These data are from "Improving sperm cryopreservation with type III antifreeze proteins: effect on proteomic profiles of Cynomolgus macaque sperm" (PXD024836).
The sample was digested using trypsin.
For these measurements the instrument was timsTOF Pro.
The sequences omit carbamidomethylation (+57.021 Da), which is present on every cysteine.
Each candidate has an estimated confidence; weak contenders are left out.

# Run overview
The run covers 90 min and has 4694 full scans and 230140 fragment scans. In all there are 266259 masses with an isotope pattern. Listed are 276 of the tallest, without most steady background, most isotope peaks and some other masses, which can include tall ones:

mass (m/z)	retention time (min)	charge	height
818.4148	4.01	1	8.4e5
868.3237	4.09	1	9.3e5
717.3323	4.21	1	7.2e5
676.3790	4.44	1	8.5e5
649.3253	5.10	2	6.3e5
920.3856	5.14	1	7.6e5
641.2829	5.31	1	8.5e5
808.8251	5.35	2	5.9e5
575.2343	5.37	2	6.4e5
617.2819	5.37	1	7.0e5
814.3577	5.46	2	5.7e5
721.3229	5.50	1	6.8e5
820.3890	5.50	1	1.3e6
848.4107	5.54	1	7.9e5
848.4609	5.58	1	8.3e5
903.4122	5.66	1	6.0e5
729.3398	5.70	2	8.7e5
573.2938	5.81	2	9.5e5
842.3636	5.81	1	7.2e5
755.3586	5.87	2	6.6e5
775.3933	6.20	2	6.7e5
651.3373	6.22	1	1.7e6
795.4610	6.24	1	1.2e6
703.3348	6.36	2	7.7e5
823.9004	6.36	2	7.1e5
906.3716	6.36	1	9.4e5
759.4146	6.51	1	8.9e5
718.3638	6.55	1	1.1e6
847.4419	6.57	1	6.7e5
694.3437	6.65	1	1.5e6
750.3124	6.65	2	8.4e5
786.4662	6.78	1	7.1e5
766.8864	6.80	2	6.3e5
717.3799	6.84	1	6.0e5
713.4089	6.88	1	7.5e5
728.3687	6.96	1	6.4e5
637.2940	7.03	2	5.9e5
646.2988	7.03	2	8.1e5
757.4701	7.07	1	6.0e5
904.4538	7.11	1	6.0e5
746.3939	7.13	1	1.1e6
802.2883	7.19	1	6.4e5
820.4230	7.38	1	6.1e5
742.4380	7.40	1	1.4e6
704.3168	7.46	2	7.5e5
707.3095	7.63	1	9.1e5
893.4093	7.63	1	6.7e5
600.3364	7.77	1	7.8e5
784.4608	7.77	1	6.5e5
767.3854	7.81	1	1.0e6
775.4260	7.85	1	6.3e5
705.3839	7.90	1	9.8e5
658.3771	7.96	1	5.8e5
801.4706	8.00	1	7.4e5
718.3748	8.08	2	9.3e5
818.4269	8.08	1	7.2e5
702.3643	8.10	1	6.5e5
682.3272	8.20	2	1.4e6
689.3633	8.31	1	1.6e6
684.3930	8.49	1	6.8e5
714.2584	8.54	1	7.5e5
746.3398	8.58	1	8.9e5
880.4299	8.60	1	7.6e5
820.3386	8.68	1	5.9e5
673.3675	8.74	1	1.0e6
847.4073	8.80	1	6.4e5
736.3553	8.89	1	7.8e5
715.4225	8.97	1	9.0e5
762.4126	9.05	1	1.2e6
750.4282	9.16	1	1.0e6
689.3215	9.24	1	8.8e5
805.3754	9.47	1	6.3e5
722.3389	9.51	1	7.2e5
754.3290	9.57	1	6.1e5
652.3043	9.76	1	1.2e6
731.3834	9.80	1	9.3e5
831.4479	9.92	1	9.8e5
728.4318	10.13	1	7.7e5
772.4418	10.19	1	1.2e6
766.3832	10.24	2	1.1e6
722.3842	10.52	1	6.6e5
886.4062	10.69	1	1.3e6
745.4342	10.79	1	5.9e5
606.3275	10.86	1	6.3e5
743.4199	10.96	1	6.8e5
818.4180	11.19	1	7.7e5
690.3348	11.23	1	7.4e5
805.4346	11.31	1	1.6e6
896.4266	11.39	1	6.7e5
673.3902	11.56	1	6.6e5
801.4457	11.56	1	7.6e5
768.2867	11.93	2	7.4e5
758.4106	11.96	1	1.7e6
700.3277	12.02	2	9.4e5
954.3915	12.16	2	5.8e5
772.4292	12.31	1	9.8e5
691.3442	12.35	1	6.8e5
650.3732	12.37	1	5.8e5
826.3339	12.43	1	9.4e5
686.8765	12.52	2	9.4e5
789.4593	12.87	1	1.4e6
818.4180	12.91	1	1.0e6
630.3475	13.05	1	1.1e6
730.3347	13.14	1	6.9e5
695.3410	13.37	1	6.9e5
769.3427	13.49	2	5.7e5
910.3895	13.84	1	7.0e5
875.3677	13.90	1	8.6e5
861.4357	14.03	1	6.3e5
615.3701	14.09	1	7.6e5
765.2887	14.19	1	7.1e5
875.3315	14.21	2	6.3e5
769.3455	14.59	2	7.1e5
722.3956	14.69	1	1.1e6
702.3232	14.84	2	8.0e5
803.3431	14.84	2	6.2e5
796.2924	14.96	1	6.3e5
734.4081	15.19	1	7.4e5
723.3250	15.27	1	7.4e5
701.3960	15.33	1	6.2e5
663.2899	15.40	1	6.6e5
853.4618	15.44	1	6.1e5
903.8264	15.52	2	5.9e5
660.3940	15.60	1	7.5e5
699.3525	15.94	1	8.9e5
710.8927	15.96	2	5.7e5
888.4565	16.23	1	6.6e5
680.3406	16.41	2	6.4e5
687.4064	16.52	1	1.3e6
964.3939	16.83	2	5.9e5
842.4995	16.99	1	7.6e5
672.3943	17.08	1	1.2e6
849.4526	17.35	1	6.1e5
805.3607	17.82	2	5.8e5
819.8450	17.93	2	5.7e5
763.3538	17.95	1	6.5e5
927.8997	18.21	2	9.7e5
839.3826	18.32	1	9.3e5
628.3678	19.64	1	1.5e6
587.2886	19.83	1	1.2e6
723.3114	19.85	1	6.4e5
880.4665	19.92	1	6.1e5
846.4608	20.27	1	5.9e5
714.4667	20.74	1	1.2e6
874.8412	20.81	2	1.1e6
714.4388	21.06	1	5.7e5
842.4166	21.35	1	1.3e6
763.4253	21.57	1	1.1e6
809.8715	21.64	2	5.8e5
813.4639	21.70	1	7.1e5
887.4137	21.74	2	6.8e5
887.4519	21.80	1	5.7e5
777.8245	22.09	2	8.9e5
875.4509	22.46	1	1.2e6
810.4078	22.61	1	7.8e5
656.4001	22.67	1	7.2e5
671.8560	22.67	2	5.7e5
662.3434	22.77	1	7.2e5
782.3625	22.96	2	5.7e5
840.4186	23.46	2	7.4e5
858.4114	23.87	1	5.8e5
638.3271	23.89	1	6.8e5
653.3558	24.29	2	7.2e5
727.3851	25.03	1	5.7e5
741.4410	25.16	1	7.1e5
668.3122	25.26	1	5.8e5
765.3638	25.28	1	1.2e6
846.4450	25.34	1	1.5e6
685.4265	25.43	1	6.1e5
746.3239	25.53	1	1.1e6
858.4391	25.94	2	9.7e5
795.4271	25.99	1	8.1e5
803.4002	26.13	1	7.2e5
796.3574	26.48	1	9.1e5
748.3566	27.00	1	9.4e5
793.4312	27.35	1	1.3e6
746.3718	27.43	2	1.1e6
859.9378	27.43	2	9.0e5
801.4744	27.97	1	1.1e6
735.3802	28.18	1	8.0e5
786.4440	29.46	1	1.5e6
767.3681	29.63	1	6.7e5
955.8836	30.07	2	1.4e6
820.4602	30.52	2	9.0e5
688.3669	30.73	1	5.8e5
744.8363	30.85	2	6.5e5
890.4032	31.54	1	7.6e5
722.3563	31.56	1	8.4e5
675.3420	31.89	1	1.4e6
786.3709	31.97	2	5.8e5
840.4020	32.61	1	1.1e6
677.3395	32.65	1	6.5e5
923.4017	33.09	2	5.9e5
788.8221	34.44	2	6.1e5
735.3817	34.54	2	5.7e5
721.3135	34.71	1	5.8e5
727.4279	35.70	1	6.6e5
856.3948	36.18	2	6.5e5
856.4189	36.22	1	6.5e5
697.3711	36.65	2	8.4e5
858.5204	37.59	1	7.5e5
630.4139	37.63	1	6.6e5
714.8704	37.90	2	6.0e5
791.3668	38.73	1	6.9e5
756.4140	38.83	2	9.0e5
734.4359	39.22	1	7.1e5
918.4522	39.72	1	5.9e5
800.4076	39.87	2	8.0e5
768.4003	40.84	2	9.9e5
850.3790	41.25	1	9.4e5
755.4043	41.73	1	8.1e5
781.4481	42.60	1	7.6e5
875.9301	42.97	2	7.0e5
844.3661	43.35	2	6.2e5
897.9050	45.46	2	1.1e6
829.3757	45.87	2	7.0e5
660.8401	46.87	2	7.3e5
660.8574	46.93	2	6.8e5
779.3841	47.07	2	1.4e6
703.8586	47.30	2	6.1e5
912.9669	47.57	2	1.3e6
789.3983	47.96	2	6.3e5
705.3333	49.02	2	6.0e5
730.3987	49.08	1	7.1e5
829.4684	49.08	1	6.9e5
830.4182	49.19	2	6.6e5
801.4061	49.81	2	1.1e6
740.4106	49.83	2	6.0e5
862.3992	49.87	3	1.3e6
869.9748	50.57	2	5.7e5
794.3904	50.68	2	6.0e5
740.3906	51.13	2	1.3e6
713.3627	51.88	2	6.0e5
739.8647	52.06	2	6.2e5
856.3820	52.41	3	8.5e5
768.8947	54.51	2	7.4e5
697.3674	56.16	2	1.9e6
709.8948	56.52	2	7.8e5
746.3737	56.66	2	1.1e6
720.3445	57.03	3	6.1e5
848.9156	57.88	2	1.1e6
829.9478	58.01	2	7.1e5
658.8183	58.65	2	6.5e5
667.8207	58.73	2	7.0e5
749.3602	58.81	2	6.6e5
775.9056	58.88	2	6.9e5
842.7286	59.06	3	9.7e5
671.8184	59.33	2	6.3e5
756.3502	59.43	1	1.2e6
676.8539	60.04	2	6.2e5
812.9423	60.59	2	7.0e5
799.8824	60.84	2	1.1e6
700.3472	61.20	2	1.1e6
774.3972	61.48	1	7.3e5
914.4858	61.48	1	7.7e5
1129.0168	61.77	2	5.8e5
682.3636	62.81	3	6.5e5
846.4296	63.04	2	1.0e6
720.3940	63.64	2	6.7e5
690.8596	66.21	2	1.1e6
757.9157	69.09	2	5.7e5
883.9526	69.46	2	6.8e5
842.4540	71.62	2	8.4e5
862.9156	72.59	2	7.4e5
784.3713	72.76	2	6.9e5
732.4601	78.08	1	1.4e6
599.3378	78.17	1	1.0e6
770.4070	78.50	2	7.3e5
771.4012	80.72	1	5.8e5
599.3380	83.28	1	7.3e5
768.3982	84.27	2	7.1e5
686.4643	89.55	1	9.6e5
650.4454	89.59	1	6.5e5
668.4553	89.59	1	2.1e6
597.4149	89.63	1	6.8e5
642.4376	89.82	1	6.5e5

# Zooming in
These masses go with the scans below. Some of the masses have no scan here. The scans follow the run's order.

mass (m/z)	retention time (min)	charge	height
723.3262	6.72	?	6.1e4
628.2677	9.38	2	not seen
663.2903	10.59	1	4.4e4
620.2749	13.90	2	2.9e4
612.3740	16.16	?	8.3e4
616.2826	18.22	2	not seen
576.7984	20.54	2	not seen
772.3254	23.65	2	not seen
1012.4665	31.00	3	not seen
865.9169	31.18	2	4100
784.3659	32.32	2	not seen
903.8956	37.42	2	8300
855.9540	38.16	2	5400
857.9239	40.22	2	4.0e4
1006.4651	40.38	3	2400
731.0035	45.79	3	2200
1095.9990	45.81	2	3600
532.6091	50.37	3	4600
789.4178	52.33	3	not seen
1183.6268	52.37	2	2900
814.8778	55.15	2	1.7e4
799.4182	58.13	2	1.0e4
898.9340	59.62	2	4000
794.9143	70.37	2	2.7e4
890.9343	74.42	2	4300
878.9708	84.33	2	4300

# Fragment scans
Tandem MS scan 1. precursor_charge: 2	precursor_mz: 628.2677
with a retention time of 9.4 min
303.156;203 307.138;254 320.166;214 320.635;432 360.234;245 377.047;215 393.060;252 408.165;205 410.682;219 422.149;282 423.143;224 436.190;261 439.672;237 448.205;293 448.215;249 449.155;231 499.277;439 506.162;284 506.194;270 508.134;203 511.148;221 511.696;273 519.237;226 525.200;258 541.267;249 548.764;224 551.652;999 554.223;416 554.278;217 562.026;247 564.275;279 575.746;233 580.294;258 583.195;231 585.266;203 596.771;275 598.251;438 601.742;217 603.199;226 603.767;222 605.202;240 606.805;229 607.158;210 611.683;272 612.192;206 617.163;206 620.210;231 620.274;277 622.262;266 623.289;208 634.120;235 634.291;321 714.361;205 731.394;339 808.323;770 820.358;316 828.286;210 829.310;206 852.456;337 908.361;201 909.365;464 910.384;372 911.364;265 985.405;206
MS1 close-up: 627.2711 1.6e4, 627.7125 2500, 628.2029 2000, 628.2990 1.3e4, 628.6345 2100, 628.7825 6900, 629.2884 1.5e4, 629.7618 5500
Peak assignments:
307.14 y(2)
410.68 b(7)++
436.19 y(3)
448.22 b(4)
519.24 y(8)++
622.26 y(5)
634.29 b(5)
808.32 y(6)
820.36 b(7)
909.37 y(7)
Proposed sequence: M[Oxidation]AKTWADECK
Estimated confidence: confident, 99%
Close rivals: none close

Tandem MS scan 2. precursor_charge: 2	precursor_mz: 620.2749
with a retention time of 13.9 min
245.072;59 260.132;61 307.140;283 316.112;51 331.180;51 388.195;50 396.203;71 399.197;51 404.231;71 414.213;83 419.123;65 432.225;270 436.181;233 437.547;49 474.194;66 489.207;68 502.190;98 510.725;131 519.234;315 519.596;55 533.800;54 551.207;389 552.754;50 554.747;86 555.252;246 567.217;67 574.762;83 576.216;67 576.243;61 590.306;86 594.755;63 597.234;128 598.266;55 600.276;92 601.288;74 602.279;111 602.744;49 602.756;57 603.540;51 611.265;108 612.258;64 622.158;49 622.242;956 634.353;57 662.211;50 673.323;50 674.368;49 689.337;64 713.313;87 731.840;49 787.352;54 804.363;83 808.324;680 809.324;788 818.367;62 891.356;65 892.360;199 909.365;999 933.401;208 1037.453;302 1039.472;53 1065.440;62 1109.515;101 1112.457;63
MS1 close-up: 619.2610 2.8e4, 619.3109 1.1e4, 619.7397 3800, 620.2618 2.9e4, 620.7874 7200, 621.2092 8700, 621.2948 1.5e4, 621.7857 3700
Compared with scan 1, the neutral mass is about 15.99 Da lighter. The peaks in common include scan 1's y(2), y(3), y(6), y(7) and y(8)++. Shifted by that mass: that scan's b(4) to 432.23, b(7) to 804.36.
Peak assignments:
245.07 int DE
307.14 y(2)
316.11 int ADE
331.18 b(3)
404.23 a(4)
414.21 b(4)-H2O
432.23 b(4)
436.18 y(3)
474.19 int TWAD
502.19 int WADE
510.73 y(8)-NH3++
519.23 y(8)++
551.21 y(4)
554.75 y(9)++
611.27 precursor-H2O++
622.24 y(5)
689.34 b(6)
804.36 b(7)
808.32 y(6)
891.36 y(7)-H2O
909.37 y(7)
933.40 b(8)
1037.45 y(8)
Proposed sequence: MAKTWADECK
Estimated confidence: confident, 99%
Close rivals: none close

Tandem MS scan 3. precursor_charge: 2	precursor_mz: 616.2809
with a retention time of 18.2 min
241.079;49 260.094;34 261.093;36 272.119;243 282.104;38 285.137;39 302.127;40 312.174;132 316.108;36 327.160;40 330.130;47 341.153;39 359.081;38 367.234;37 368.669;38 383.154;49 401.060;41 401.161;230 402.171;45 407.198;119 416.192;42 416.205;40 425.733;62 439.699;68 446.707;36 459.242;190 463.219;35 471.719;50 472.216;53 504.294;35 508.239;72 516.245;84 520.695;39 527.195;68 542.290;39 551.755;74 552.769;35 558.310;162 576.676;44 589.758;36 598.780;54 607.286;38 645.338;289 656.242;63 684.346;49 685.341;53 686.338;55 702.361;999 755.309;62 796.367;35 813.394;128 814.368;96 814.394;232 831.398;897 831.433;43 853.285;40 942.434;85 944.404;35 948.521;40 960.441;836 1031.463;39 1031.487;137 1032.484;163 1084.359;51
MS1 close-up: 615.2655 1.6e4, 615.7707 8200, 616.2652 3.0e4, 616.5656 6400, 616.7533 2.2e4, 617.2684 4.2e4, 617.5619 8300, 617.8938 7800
Peak assignments:
272.12 b(3)
312.17 y(2)
316.11 int EEG
383.15 b(4)-H2O
401.16 b(4)
407.20 y(7)-H2O++
416.21 y(7)++
459.24 y(3)
471.72 y(8)-H2O++
472.22 y(8)-NH3++
516.25 y(9)++
551.76 y(10)++
558.31 y(4)
607.29 precursor-H2O++
645.34 y(5)
656.24 b(7)-H2O
684.35 y(6)-H2O
685.34 y(6)-NH3
702.36 y(6)
755.31 b(8)-H2O
813.39 y(7)-H2O
814.37 y(7)-NH3
831.40 y(7)
942.43 y(8)-H2O
960.44 y(8)
1031.49 y(9)
1032.48 y(9) 13C
Proposed sequence: [Acetyl]-SAAEEGSVFHR
Estimated confidence: confident, 99%
Close rivals: none close

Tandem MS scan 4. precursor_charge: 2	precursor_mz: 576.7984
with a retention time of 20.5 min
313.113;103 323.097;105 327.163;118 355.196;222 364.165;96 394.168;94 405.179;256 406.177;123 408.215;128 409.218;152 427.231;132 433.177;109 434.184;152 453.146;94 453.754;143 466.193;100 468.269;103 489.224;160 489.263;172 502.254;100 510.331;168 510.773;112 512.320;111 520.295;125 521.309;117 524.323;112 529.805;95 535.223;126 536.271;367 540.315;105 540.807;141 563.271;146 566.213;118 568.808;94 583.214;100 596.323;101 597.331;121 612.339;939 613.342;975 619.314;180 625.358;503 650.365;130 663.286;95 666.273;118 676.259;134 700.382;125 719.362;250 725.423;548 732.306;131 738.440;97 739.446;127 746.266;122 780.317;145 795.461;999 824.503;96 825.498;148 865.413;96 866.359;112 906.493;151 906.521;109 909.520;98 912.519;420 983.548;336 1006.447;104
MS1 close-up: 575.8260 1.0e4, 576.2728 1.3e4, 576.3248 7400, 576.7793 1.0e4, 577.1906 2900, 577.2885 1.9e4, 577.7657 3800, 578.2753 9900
Peak assignments:
453.75 y(8)-NH3++
510.33 y(4)
510.77 y(9)-NH3++
625.36 y(5)
738.44 y(6)
780.32 b(7)
795.46 y(7)
906.49 y(8)-NH3
Proposed sequence: DNQGLDHLIK
Estimated confidence: confident, 99%
Close rivals: none close

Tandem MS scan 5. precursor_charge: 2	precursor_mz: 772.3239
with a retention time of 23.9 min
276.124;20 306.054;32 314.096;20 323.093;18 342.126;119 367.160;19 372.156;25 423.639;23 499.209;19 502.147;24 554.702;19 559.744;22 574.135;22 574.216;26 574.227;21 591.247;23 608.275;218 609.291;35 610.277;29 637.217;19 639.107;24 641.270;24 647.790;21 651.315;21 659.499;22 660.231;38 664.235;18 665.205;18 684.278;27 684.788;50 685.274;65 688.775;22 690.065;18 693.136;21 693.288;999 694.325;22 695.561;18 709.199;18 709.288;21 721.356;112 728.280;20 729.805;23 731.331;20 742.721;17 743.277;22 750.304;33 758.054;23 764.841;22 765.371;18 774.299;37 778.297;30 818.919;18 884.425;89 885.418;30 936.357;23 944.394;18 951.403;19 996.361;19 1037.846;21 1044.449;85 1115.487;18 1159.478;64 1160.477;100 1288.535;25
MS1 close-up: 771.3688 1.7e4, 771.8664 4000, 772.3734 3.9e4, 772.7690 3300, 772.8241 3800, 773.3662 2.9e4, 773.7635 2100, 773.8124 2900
Peak assignments:
342.13 int PED
367.16 b(4)-H2O
591.25 y(5)-NH3
608.28 y(5)
660.23 b(6)
684.28 y(11)-H2O++
684.79 y(11)-NH3++
693.29 y(11)++
721.36 y(6)
778.30 int PEDCYI
884.43 y(7)
936.36 b(8)
1044.45 y(8)
1159.48 y(9)
1288.54 y(10)
Proposed sequence: SAPEDCYISMNTR
Estimated confidence: confident, 99%
Close rivals: none close

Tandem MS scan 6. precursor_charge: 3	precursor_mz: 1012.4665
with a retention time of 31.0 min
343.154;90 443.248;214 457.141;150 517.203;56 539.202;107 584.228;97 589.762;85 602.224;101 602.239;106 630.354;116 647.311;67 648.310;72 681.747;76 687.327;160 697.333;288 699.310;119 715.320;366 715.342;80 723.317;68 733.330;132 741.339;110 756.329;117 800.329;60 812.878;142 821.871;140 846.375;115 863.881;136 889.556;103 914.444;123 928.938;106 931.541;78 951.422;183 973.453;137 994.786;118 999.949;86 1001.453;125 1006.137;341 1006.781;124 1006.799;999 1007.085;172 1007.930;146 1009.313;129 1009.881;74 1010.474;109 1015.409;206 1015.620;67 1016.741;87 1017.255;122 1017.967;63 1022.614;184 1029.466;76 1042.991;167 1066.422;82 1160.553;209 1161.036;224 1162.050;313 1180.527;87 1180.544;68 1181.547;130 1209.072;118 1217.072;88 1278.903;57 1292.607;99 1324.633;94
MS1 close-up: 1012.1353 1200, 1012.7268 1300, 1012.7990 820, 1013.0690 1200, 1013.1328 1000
Peak assignments:
443.25 int TILD
584.23 b(5)-H2O
602.24 b(5)
648.31 y(5)
687.33 a(6)
697.33 y(12)++
715.32 b(6)
812.88 b(15)-NH3++
846.38 y(7)-H2O
951.42 y(8)
1006.14 precursor-H2O+++
1010.47 y(18)-H2O++
1160.55 y(21)++
1217.07 y(22)++
1292.61 y(11)
1324.63 y(24)++
Proposed sequence: QEESQIPGKEEEASVTILDSSEEDKEK selected as M+1
Estimated confidence: leaning, 80%
Close rivals: none close

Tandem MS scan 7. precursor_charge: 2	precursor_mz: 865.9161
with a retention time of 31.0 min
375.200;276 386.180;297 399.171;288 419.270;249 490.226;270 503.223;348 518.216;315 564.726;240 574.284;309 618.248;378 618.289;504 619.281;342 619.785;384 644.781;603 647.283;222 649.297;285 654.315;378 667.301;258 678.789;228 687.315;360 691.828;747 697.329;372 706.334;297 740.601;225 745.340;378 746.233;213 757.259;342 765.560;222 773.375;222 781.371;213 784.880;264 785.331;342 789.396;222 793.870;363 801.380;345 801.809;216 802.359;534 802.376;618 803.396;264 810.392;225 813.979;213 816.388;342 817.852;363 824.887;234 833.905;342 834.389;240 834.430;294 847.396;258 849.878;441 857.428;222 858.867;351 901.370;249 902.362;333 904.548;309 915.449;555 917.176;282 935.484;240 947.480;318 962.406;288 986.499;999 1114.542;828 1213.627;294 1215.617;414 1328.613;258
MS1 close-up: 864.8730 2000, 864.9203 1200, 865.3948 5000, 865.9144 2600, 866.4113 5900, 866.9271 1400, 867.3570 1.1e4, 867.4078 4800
Peak assignments:
490.23 a(5)
518.22 b(5)
574.28 y(5)
745.34 b(7)
785.33 y(7)-NH3
802.38 y(7)
816.39 b(8)
857.43 precursor-NH3++
915.45 y(8)
986.50 y(9)
1114.54 y(10)
1213.63 y(11)
Proposed sequence: VM[Oxidation]GVDVQALNNQVGDR
Estimated confidence: fairly confident, 90%
Close rivals: none close

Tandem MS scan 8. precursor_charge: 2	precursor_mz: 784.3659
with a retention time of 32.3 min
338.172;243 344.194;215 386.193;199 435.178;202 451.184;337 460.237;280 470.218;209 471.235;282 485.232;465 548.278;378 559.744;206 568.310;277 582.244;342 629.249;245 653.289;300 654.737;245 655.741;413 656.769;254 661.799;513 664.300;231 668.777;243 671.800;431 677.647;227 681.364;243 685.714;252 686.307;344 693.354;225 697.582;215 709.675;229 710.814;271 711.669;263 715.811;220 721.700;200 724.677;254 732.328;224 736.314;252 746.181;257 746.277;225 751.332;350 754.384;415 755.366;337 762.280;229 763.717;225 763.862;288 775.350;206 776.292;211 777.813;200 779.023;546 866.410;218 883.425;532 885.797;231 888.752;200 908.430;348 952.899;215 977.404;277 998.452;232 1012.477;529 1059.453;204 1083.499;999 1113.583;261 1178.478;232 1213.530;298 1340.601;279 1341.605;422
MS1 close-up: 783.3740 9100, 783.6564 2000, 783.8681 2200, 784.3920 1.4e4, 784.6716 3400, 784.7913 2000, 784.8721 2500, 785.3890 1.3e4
Peak assignments:
485.23 b(4)
568.31 y(4)
661.80 y(10)-H2O++
754.38 y(5)
883.43 y(6)
1012.48 y(7)
1083.50 y(8)
1340.60 y(10)
1341.61 y(10) 13C
Proposed sequence: NLQEAEEWYKSK[Carbamyl]
Estimated confidence: tentative, 55%
Close rivals: NLQEAEEWYK[Carbamyl]SK [doubtful, 30%]

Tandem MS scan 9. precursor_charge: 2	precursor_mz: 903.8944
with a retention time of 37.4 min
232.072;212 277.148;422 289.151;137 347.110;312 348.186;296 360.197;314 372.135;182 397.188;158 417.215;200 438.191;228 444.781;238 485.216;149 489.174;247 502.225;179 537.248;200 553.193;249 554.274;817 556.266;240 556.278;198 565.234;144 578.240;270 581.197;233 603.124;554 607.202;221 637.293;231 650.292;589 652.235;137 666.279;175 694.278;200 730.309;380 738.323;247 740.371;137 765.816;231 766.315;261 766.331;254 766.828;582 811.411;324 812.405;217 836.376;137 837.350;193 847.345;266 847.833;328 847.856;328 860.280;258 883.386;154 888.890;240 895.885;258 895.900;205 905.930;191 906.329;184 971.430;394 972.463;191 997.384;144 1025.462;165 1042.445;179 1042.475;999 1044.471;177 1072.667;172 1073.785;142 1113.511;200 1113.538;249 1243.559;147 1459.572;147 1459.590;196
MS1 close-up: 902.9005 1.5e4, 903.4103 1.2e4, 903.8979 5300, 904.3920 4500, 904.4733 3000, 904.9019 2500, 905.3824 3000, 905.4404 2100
Peak assignments:
277.15 b(2)
348.19 b(3)
360.20 y(3)
417.22 y(4)
537.25 y(5)-NH3
554.27 y(5)
565.23 b(5)
650.29 y(13)++
666.28 a(6)
694.28 b(6)
730.31 y(14)++
740.37 y(7)
765.82 y(15)++
766.32 y(15)++ 13C
811.41 y(8)
836.38 b(8)
847.35 y(16)++
971.43 y(9)
1025.46 y(10)-NH3
1042.48 y(10)
1113.51 y(11)
1459.59 y(14)
Proposed sequence: LYACGEAACASVHGANR
Estimated confidence: confident, 99%
Close rivals: none close

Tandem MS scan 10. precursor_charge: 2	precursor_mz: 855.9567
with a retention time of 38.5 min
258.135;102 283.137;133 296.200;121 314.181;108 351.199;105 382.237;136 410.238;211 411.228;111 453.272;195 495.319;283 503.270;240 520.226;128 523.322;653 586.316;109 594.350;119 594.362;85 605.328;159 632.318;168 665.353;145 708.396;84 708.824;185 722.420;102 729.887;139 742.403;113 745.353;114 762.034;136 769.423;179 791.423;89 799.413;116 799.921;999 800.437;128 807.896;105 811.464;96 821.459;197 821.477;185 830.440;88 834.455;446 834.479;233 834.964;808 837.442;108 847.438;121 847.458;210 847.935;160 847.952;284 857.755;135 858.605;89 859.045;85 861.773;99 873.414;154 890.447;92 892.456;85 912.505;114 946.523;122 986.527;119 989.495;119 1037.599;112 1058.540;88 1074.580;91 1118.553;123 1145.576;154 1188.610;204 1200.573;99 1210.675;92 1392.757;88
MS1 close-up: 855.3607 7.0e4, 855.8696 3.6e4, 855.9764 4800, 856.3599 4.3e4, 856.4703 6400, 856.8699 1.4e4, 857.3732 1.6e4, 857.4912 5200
Peak assignments:
410.24 b(4)
503.27 y(5)
523.32 b(5)
594.36 b(6)
632.32 y(6)
722.42 b(7)
742.40 y(14)-NH3++
799.41 y(15)++
821.48 b(8)
847.46 precursor-NH3++
847.95 precursor-NH3++ 13C
873.41 y(8)-NH3
890.45 y(8)
1188.61 y(11)
Proposed sequence: IPQAIAQVSK[Carbamyl]EAGVEK
Estimated confidence: doubtful, 35%
Close rivals: none close

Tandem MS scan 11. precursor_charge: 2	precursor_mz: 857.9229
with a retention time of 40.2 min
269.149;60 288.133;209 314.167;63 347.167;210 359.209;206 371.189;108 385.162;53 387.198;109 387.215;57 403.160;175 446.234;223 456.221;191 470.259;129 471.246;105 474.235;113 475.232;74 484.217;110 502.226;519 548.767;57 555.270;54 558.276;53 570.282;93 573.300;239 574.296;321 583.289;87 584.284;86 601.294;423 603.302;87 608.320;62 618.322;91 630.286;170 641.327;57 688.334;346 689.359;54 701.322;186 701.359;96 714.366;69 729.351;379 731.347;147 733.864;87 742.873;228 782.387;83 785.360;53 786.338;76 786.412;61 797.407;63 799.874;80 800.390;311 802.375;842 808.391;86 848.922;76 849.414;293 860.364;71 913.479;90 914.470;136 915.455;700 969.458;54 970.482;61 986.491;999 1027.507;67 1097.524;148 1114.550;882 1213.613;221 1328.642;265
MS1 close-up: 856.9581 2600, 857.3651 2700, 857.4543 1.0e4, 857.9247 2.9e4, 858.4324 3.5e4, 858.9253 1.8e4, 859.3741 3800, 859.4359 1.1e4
Relative to scan 7, the neutral mass is about 15.99 Da lighter. Shared peaks include scan 7's y(5), y(7), y(8), y(9), y(10) and y(11). Moved by the same mass: that scan's b(5) to 502.23, b(7) to 729.35, b(8) to 800.39.
Peak assignments:
288.13 b(3)
314.17 int VDV
347.17 y(3)
359.21 a(4)
371.19 int GVDV
387.20 b(4)
403.16 int MGVD
446.23 y(4)
474.24 a(5)
484.22 b(5)-H2O
502.23 b(5)
548.77 y(10)-H2O++
573.30 a(6)
574.30 y(5)
583.29 b(6)-H2O
601.29 b(6)
688.33 y(6)
701.36 a(7)
714.37 y(13)++
729.35 b(7)
733.86 y(14)-H2O++
742.87 y(14)++
782.39 b(8)-H2O
785.36 y(7)-NH3
799.87 y(15)-NH3++
800.39 b(8)
802.38 y(7)
808.39 y(15)++
848.92 precursor-H2O++
849.41 precursor-NH3++
913.48 b(9)
915.46 y(8)
969.46 y(9)-NH3
986.49 y(9)
1027.51 b(10)
1097.52 y(10)-NH3
1114.55 y(10)
1213.61 y(11)
1328.64 y(12)
Proposed sequence: VMGVDVQALNNQVGDR
Estimated confidence: confident, 99%
Close rivals: none close

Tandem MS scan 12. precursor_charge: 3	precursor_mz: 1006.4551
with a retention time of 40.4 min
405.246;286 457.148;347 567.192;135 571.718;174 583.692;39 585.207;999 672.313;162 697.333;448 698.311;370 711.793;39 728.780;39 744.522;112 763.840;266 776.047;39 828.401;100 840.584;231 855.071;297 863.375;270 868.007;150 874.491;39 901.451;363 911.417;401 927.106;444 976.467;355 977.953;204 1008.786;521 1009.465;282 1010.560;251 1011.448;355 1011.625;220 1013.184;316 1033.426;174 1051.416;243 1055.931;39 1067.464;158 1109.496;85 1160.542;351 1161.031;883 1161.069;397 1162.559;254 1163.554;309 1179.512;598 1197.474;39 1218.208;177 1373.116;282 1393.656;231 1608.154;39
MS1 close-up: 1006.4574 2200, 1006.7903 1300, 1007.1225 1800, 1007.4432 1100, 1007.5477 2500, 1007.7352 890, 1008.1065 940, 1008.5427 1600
Peak assignments:
457.15 b(4)
567.19 b(5)-H2O
585.21 b(5)
697.33 y(12)++
863.38 b(16)++
911.42 b(17)-NH3++
976.47 b(18)++
1109.50 b(10)
1160.54 y(21)++
1179.51 y(10)
1393.66 y(12)
Proposed sequence: [Gln->pyro-Glu]-QEESQIPGKEEEASVTILDSSEEDKEK
Estimated confidence: tentative, 60%
Close rivals: none close

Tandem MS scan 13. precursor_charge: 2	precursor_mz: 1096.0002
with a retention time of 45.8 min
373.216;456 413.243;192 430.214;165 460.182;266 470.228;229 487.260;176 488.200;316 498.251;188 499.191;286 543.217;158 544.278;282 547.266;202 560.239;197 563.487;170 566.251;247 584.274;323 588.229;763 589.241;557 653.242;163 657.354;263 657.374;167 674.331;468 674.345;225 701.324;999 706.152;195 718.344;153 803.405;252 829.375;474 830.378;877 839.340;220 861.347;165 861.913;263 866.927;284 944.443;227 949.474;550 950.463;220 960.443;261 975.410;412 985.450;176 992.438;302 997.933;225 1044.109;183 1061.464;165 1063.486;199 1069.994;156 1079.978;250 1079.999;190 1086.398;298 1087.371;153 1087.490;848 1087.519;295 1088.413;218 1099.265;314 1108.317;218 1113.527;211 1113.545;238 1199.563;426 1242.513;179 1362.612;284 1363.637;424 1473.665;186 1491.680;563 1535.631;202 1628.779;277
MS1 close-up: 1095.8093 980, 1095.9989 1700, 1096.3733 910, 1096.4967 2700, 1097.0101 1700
Peak assignments:
373.22 y(3)
460.18 b(4)
470.23 y(4)-NH3
487.26 y(4)
544.28 y(5)
588.23 b(5)
657.37 y(6)
701.32 b(6)
803.41 y(7)-NH3
829.38 b(7)
949.47 y(8)
975.41 b(8)-NH3
992.44 b(8)
1061.46 b(9)-H2O
1087.49 precursor-NH3++
1199.56 y(10)
1242.51 b(10)
1362.61 y(11)
1473.67 y(12)-NH3
Proposed sequence: ICDAQIQYSYEYLGNTPR
Estimated confidence: confident, 99%
Close rivals: none close

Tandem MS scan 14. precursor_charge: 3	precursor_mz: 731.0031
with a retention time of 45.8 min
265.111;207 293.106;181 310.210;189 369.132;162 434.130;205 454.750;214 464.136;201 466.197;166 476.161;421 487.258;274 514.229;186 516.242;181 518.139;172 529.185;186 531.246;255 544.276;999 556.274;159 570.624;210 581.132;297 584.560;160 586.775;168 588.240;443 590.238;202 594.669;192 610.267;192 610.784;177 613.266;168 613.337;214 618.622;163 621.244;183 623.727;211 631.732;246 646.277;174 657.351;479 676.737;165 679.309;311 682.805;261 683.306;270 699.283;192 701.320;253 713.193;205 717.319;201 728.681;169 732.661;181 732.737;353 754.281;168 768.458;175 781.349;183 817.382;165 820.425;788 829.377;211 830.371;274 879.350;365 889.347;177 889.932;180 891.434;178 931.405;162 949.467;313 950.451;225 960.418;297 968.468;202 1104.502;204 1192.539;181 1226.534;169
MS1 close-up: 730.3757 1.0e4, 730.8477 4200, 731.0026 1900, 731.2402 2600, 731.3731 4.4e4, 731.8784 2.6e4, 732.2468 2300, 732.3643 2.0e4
The same neutral mass as scan 13, at another charge and at about the same time. Shared peaks include that scan's b(5), b(6), b(7), y(4), y(5) and y(8).
Peak assignments:
487.26 y(4)
544.28 y(5)
588.24 b(5)
683.31 b(6)-H2O
701.32 b(6)
820.43 y(7)
829.38 b(7)
949.47 y(8)
Proposed sequence: ICDAQIQYSYEYLGNTPR
Estimated confidence: fairly confident, 90%
Close rivals: none close

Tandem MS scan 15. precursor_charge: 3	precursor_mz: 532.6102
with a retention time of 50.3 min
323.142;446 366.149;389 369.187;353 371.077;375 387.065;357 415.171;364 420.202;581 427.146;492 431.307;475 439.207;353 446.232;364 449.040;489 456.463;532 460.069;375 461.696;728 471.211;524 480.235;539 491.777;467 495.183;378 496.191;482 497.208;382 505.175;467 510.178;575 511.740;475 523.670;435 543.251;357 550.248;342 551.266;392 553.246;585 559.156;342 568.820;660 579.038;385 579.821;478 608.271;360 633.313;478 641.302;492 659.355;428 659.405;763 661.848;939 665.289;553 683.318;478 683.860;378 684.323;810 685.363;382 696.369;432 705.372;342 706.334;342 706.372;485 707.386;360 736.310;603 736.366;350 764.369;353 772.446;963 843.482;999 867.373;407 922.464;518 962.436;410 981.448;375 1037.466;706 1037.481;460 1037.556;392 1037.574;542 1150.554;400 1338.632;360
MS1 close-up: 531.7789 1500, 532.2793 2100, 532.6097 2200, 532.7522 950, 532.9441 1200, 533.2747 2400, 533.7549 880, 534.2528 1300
Peak assignments:
568.82 y(11)++
661.85 y(12)++
696.37 y(13)-H2O++
705.37 y(13)++
772.45 y(7)
843.48 y(8)
1037.57 y(10)
Proposed sequence: WSWVGHANDIGLLK
Estimated confidence: fairly confident, 85%
Close rivals: none close

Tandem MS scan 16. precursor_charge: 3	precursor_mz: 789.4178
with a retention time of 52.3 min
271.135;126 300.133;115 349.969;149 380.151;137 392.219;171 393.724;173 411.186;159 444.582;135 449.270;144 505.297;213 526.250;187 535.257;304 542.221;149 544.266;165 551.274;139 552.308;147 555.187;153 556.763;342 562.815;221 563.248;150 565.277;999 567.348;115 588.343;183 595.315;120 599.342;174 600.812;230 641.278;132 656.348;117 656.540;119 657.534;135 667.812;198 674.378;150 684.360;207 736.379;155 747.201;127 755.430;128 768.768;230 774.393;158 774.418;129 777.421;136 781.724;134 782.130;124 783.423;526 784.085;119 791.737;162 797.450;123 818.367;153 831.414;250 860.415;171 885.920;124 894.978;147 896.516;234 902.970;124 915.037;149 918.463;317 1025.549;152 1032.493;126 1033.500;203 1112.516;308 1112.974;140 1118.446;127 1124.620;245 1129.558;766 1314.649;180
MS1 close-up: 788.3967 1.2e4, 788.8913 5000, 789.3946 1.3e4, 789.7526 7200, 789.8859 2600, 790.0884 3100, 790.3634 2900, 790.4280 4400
Peak assignments:
556.76 y(11)-NH3++
565.28 y(11)++
588.34 y(5)
595.32 b(7)-H2O
684.36 b(8)
774.42 y(7)
783.42 b(9)
831.41 y(8)
896.52 b(10)
918.46 y(9)
1032.49 y(10)
1112.52 y(11)-NH3
1124.62 b(12)
1129.56 y(11)
Proposed sequence: LVGQGASAVLLDLPNSGGEAQAK[Carbamyl]K
Estimated confidence: doubtful, 35%
Close rivals: none close

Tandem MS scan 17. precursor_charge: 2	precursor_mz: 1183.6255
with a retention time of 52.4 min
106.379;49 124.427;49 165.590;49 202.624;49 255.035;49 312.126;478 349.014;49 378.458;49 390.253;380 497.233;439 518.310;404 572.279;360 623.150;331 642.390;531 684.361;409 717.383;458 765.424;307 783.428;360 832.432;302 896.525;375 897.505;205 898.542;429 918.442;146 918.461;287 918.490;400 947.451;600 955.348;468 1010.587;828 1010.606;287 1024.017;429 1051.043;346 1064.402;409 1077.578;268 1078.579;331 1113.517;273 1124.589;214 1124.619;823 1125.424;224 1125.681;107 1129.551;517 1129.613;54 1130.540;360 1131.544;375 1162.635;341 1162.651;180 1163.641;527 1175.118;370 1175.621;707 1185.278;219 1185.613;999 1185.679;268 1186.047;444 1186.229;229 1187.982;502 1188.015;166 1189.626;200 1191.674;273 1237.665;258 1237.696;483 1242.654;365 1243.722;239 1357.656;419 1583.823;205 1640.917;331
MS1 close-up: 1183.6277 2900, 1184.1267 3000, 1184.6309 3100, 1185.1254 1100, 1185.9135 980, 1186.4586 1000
Peak assignments:
684.36 b(8)
717.38 y(6)
765.42 b(9)-H2O
783.43 b(9)
918.46 y(9)
1124.62 b(12)
1129.55 y(11)
1175.12 precursor-NH3++
1175.62 precursor-NH3++ 13C
1237.70 b(13)
1357.66 y(13)
1583.82 y(15)
Proposed sequence: LVGQGASAVLLDLPNSGGEAQAK[Carbamyl]K
Estimated confidence: doubtful, 20%
Close rivals: LVGQGASAVLLDLPNSGGEAQAKK[Carbamyl] [doubtful, 15%]

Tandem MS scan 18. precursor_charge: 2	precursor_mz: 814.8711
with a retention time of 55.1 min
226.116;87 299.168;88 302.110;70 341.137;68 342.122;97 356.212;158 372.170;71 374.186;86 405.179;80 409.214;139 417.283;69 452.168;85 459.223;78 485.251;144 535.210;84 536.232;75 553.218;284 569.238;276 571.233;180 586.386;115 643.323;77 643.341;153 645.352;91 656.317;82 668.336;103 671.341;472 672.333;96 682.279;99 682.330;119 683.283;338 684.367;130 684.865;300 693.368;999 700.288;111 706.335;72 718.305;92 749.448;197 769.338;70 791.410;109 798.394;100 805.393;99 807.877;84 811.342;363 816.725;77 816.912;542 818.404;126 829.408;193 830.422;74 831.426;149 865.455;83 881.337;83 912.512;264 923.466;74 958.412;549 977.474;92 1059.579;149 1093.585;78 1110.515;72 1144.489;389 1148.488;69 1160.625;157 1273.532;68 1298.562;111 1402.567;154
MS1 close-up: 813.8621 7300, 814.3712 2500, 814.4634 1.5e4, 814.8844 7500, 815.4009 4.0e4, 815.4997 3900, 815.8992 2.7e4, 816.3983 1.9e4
Peak assignments:
356.21 b(3)
372.17 int LEE
409.21 y(3)
485.25 b(4)
569.24 y(4)
643.34 a(5)
671.34 b(5)
683.28 y(5)
811.34 y(6)
818.40 b(6)
958.41 y(7)
1144.49 y(8)
1273.53 y(9)
1402.57 y(10)
Proposed sequence: LLEEWFQNCYAR
Estimated confidence: confident, 99%
Close rivals: none close

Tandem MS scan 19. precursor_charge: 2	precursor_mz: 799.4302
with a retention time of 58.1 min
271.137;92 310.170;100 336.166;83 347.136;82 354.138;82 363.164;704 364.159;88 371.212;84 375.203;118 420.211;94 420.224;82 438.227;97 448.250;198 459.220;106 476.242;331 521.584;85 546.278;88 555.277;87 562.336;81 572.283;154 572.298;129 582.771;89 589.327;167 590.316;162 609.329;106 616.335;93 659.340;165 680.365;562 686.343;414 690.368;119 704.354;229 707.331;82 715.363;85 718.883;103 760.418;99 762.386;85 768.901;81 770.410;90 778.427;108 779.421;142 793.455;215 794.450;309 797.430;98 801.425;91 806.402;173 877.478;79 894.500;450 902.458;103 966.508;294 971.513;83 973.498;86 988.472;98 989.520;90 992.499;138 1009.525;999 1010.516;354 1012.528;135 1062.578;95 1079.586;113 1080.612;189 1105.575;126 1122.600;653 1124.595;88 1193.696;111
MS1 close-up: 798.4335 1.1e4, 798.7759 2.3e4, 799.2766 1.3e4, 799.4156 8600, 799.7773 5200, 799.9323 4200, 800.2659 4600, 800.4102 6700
Peak assignments:
310.17 y(2)
363.16 b(3)
438.23 y(3)
448.25 a(4)
459.22 b(4)-NH3
476.24 b(4)
572.30 b(5)-NH3
589.33 b(5)
609.33 y(4)
680.37 y(5)
686.34 b(6)-H2O
704.35 b(6)
793.46 y(6)
877.48 y(7)-NH3
894.50 y(7)
971.51 b(9)-H2O
989.52 b(9)
992.50 y(8)-NH3
1009.53 y(8)
1105.58 y(9)-NH3
1122.60 y(9)
Proposed sequence: TNFLIDTIAK[Carbamyl]QYK
Estimated confidence: fairly confident, 90%
Close rivals: none close

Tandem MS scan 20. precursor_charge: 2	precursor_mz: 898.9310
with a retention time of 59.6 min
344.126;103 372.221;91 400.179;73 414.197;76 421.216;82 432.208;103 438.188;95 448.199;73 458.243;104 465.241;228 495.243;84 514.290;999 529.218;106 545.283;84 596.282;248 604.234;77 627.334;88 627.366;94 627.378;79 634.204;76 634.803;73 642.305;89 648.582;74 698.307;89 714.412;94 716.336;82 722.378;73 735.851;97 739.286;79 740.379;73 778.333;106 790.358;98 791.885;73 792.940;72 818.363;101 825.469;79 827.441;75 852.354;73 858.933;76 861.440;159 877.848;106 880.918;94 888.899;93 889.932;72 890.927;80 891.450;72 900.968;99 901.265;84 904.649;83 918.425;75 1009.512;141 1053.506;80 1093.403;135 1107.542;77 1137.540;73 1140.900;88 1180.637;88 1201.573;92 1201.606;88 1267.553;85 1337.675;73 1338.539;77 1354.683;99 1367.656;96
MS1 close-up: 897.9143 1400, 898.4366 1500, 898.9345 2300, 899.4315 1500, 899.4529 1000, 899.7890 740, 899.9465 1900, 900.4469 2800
Peak assignments:
414.20 b(5)-H2O
432.21 b(5)
514.29 y(4)
627.38 y(5)
642.31 b(7)-H2O
714.41 y(6)
861.44 y(7)
889.93 precursor-H2O++
918.43 b(9)-H2O
1137.54 y(9)
Proposed sequence: SGSLSVEEFM[Oxidation]SLPELR
Estimated confidence: fairly confident, 90%
Close rivals: none close

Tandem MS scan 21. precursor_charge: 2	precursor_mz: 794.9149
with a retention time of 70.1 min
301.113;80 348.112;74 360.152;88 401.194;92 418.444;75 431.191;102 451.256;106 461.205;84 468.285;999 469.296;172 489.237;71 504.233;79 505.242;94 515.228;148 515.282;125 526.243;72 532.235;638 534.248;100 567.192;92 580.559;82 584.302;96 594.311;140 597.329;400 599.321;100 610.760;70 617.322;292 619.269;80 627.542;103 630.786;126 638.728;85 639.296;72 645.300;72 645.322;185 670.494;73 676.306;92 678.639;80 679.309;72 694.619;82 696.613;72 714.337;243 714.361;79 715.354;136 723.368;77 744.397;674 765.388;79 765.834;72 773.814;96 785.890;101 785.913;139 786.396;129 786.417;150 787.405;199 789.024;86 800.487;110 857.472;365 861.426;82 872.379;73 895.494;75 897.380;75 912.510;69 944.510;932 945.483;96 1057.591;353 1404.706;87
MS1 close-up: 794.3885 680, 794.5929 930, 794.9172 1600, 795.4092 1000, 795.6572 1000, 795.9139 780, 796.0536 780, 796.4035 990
Peak assignments:
360.15 int DMI
401.19 b(4)
451.26 y(4)-NH3
461.21 int TDMI
468.29 y(4)
532.24 b(5)
597.33 y(5)
617.32 a(6)
645.32 b(6)
714.34 b(7)-H2O
744.40 y(6)
785.91 precursor-H2O++
786.40 precursor-NH3++
786.42 precursor-H2O++ 13C
857.47 y(7)
944.51 y(8)
1057.59 y(9)
1404.71 y(12)
Proposed sequence: LATDMISIFEPPVR
Estimated confidence: confident, 99%
Close rivals: none close

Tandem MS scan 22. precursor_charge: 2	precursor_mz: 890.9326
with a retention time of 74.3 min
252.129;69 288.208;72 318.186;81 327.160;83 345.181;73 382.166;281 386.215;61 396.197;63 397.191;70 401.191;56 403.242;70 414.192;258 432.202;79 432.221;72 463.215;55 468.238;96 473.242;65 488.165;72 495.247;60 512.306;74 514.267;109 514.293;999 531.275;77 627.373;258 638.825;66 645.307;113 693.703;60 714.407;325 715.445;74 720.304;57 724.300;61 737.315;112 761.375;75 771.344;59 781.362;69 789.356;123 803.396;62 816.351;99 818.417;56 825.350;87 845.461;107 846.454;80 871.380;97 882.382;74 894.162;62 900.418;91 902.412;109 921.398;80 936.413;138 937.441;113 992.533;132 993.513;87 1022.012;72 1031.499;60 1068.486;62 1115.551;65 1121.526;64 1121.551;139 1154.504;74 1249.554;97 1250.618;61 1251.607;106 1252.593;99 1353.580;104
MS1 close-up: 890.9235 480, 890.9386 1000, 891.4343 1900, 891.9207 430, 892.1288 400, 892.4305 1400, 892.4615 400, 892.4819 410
Against scan 20, the neutral mass is about 16.00 Da lighter. Shared peaks include that scan's b(5), y(4), y(5) and y(6). Moved by the same mass: scan 20's y(7) to 845.46, y(9) to 1121.55.
Peak assignments:
288.21 y(2)
327.16 b(4)-H2O
345.18 b(4)
414.19 b(5)-H2O
432.20 b(5)
514.29 y(4)
531.28 b(6)
627.37 y(5)
714.41 y(6)
771.34 b(8)-H2O
789.36 b(8)
845.46 y(7)
936.41 b(9)
992.53 y(8)
1121.55 y(9)
1154.50 b(11)
1249.55 b(12)-H2O
1250.62 y(10)
Proposed sequence: SGSLSVEEFMSLPELR
Estimated confidence: confident, 99%
Close rivals: none close

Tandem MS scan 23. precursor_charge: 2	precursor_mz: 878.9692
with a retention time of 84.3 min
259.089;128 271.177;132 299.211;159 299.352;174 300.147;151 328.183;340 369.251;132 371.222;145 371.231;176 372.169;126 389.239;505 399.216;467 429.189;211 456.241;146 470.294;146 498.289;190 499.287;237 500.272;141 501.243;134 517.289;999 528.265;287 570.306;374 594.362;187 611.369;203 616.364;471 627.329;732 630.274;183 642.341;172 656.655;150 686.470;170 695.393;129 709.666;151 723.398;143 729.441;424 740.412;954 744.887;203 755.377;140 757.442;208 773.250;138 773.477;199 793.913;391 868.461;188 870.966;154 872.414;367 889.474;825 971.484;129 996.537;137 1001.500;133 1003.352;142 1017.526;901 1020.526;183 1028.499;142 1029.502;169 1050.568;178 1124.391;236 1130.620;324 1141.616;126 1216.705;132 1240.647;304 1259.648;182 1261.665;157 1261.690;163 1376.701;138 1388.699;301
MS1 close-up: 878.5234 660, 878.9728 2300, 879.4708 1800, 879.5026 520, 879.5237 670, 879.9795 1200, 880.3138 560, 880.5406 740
Peak assignments:
259.09 int EE
328.18 int VVE
369.25 b(4)
371.23 y(3)-H2O
389.24 y(3)
470.29 a(5)
498.29 b(5)
499.29 y(4)-H2O
500.27 y(4)-NH3
501.24 int QCLV
517.29 y(4)
616.36 y(5)
627.33 b(6)
729.44 y(6)
740.41 b(7)
793.91 y(13)++
868.46 b(8)
889.47 y(7)
1017.53 y(8)
1028.50 b(9)
1029.50 b(9) 13C
1130.62 y(9)
1240.65 b(11)
1259.65 y(10)
1388.70 y(11)
Proposed sequence: VAVVEEIQCLVQELK
Estimated confidence: confident, 99%
Close rivals: none close

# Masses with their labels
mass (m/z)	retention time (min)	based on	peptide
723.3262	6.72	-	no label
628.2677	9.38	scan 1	M[Oxidation]AKTWADECK
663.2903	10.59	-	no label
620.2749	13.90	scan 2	MAKTWADECK
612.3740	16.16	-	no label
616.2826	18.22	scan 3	[Acetyl]-SAAEEGSVFHR
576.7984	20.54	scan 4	DNQGLDHLIK
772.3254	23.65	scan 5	SAPEDCYISMNTR
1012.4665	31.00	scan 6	QEESQIPGKEEEASVTILDSSEEDKEK selected as M+1 (uncertain)
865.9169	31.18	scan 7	VM[Oxidation]GVDVQALNNQVGDR
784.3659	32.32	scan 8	NLQEAEEWYKSK[Carbamyl] (site uncertain)
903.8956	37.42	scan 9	LYACGEAACASVHGANR
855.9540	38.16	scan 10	IPQAIAQVSK[Carbamyl]EAGVEK (only a guess)
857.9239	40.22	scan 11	VMGVDVQALNNQVGDR
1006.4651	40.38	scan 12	[Gln->pyro-Glu]-QEESQIPGKEEEASVTILDSSEEDKEK (uncertain)
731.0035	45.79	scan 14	ICDAQIQYSYEYLGNTPR
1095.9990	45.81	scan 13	ICDAQIQYSYEYLGNTPR
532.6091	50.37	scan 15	WSWVGHANDIGLLK
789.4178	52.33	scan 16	LVGQGASAVLLDLPNSGGEAQAK[Carbamyl]K (only a guess)
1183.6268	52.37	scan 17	LVGQGASAVLLDLPNSGGEAQAK[Carbamyl]K (only a guess)
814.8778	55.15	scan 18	LLEEWFQNCYAR
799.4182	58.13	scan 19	TNFLIDTIAK[Carbamyl]QYK
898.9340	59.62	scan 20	SGSLSVEEFM[Oxidation]SLPELR
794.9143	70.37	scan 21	LATDMISIFEPPVR
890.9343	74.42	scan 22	SGSLSVEEFMSLPELR
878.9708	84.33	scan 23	VAVVEEIQCLVQELK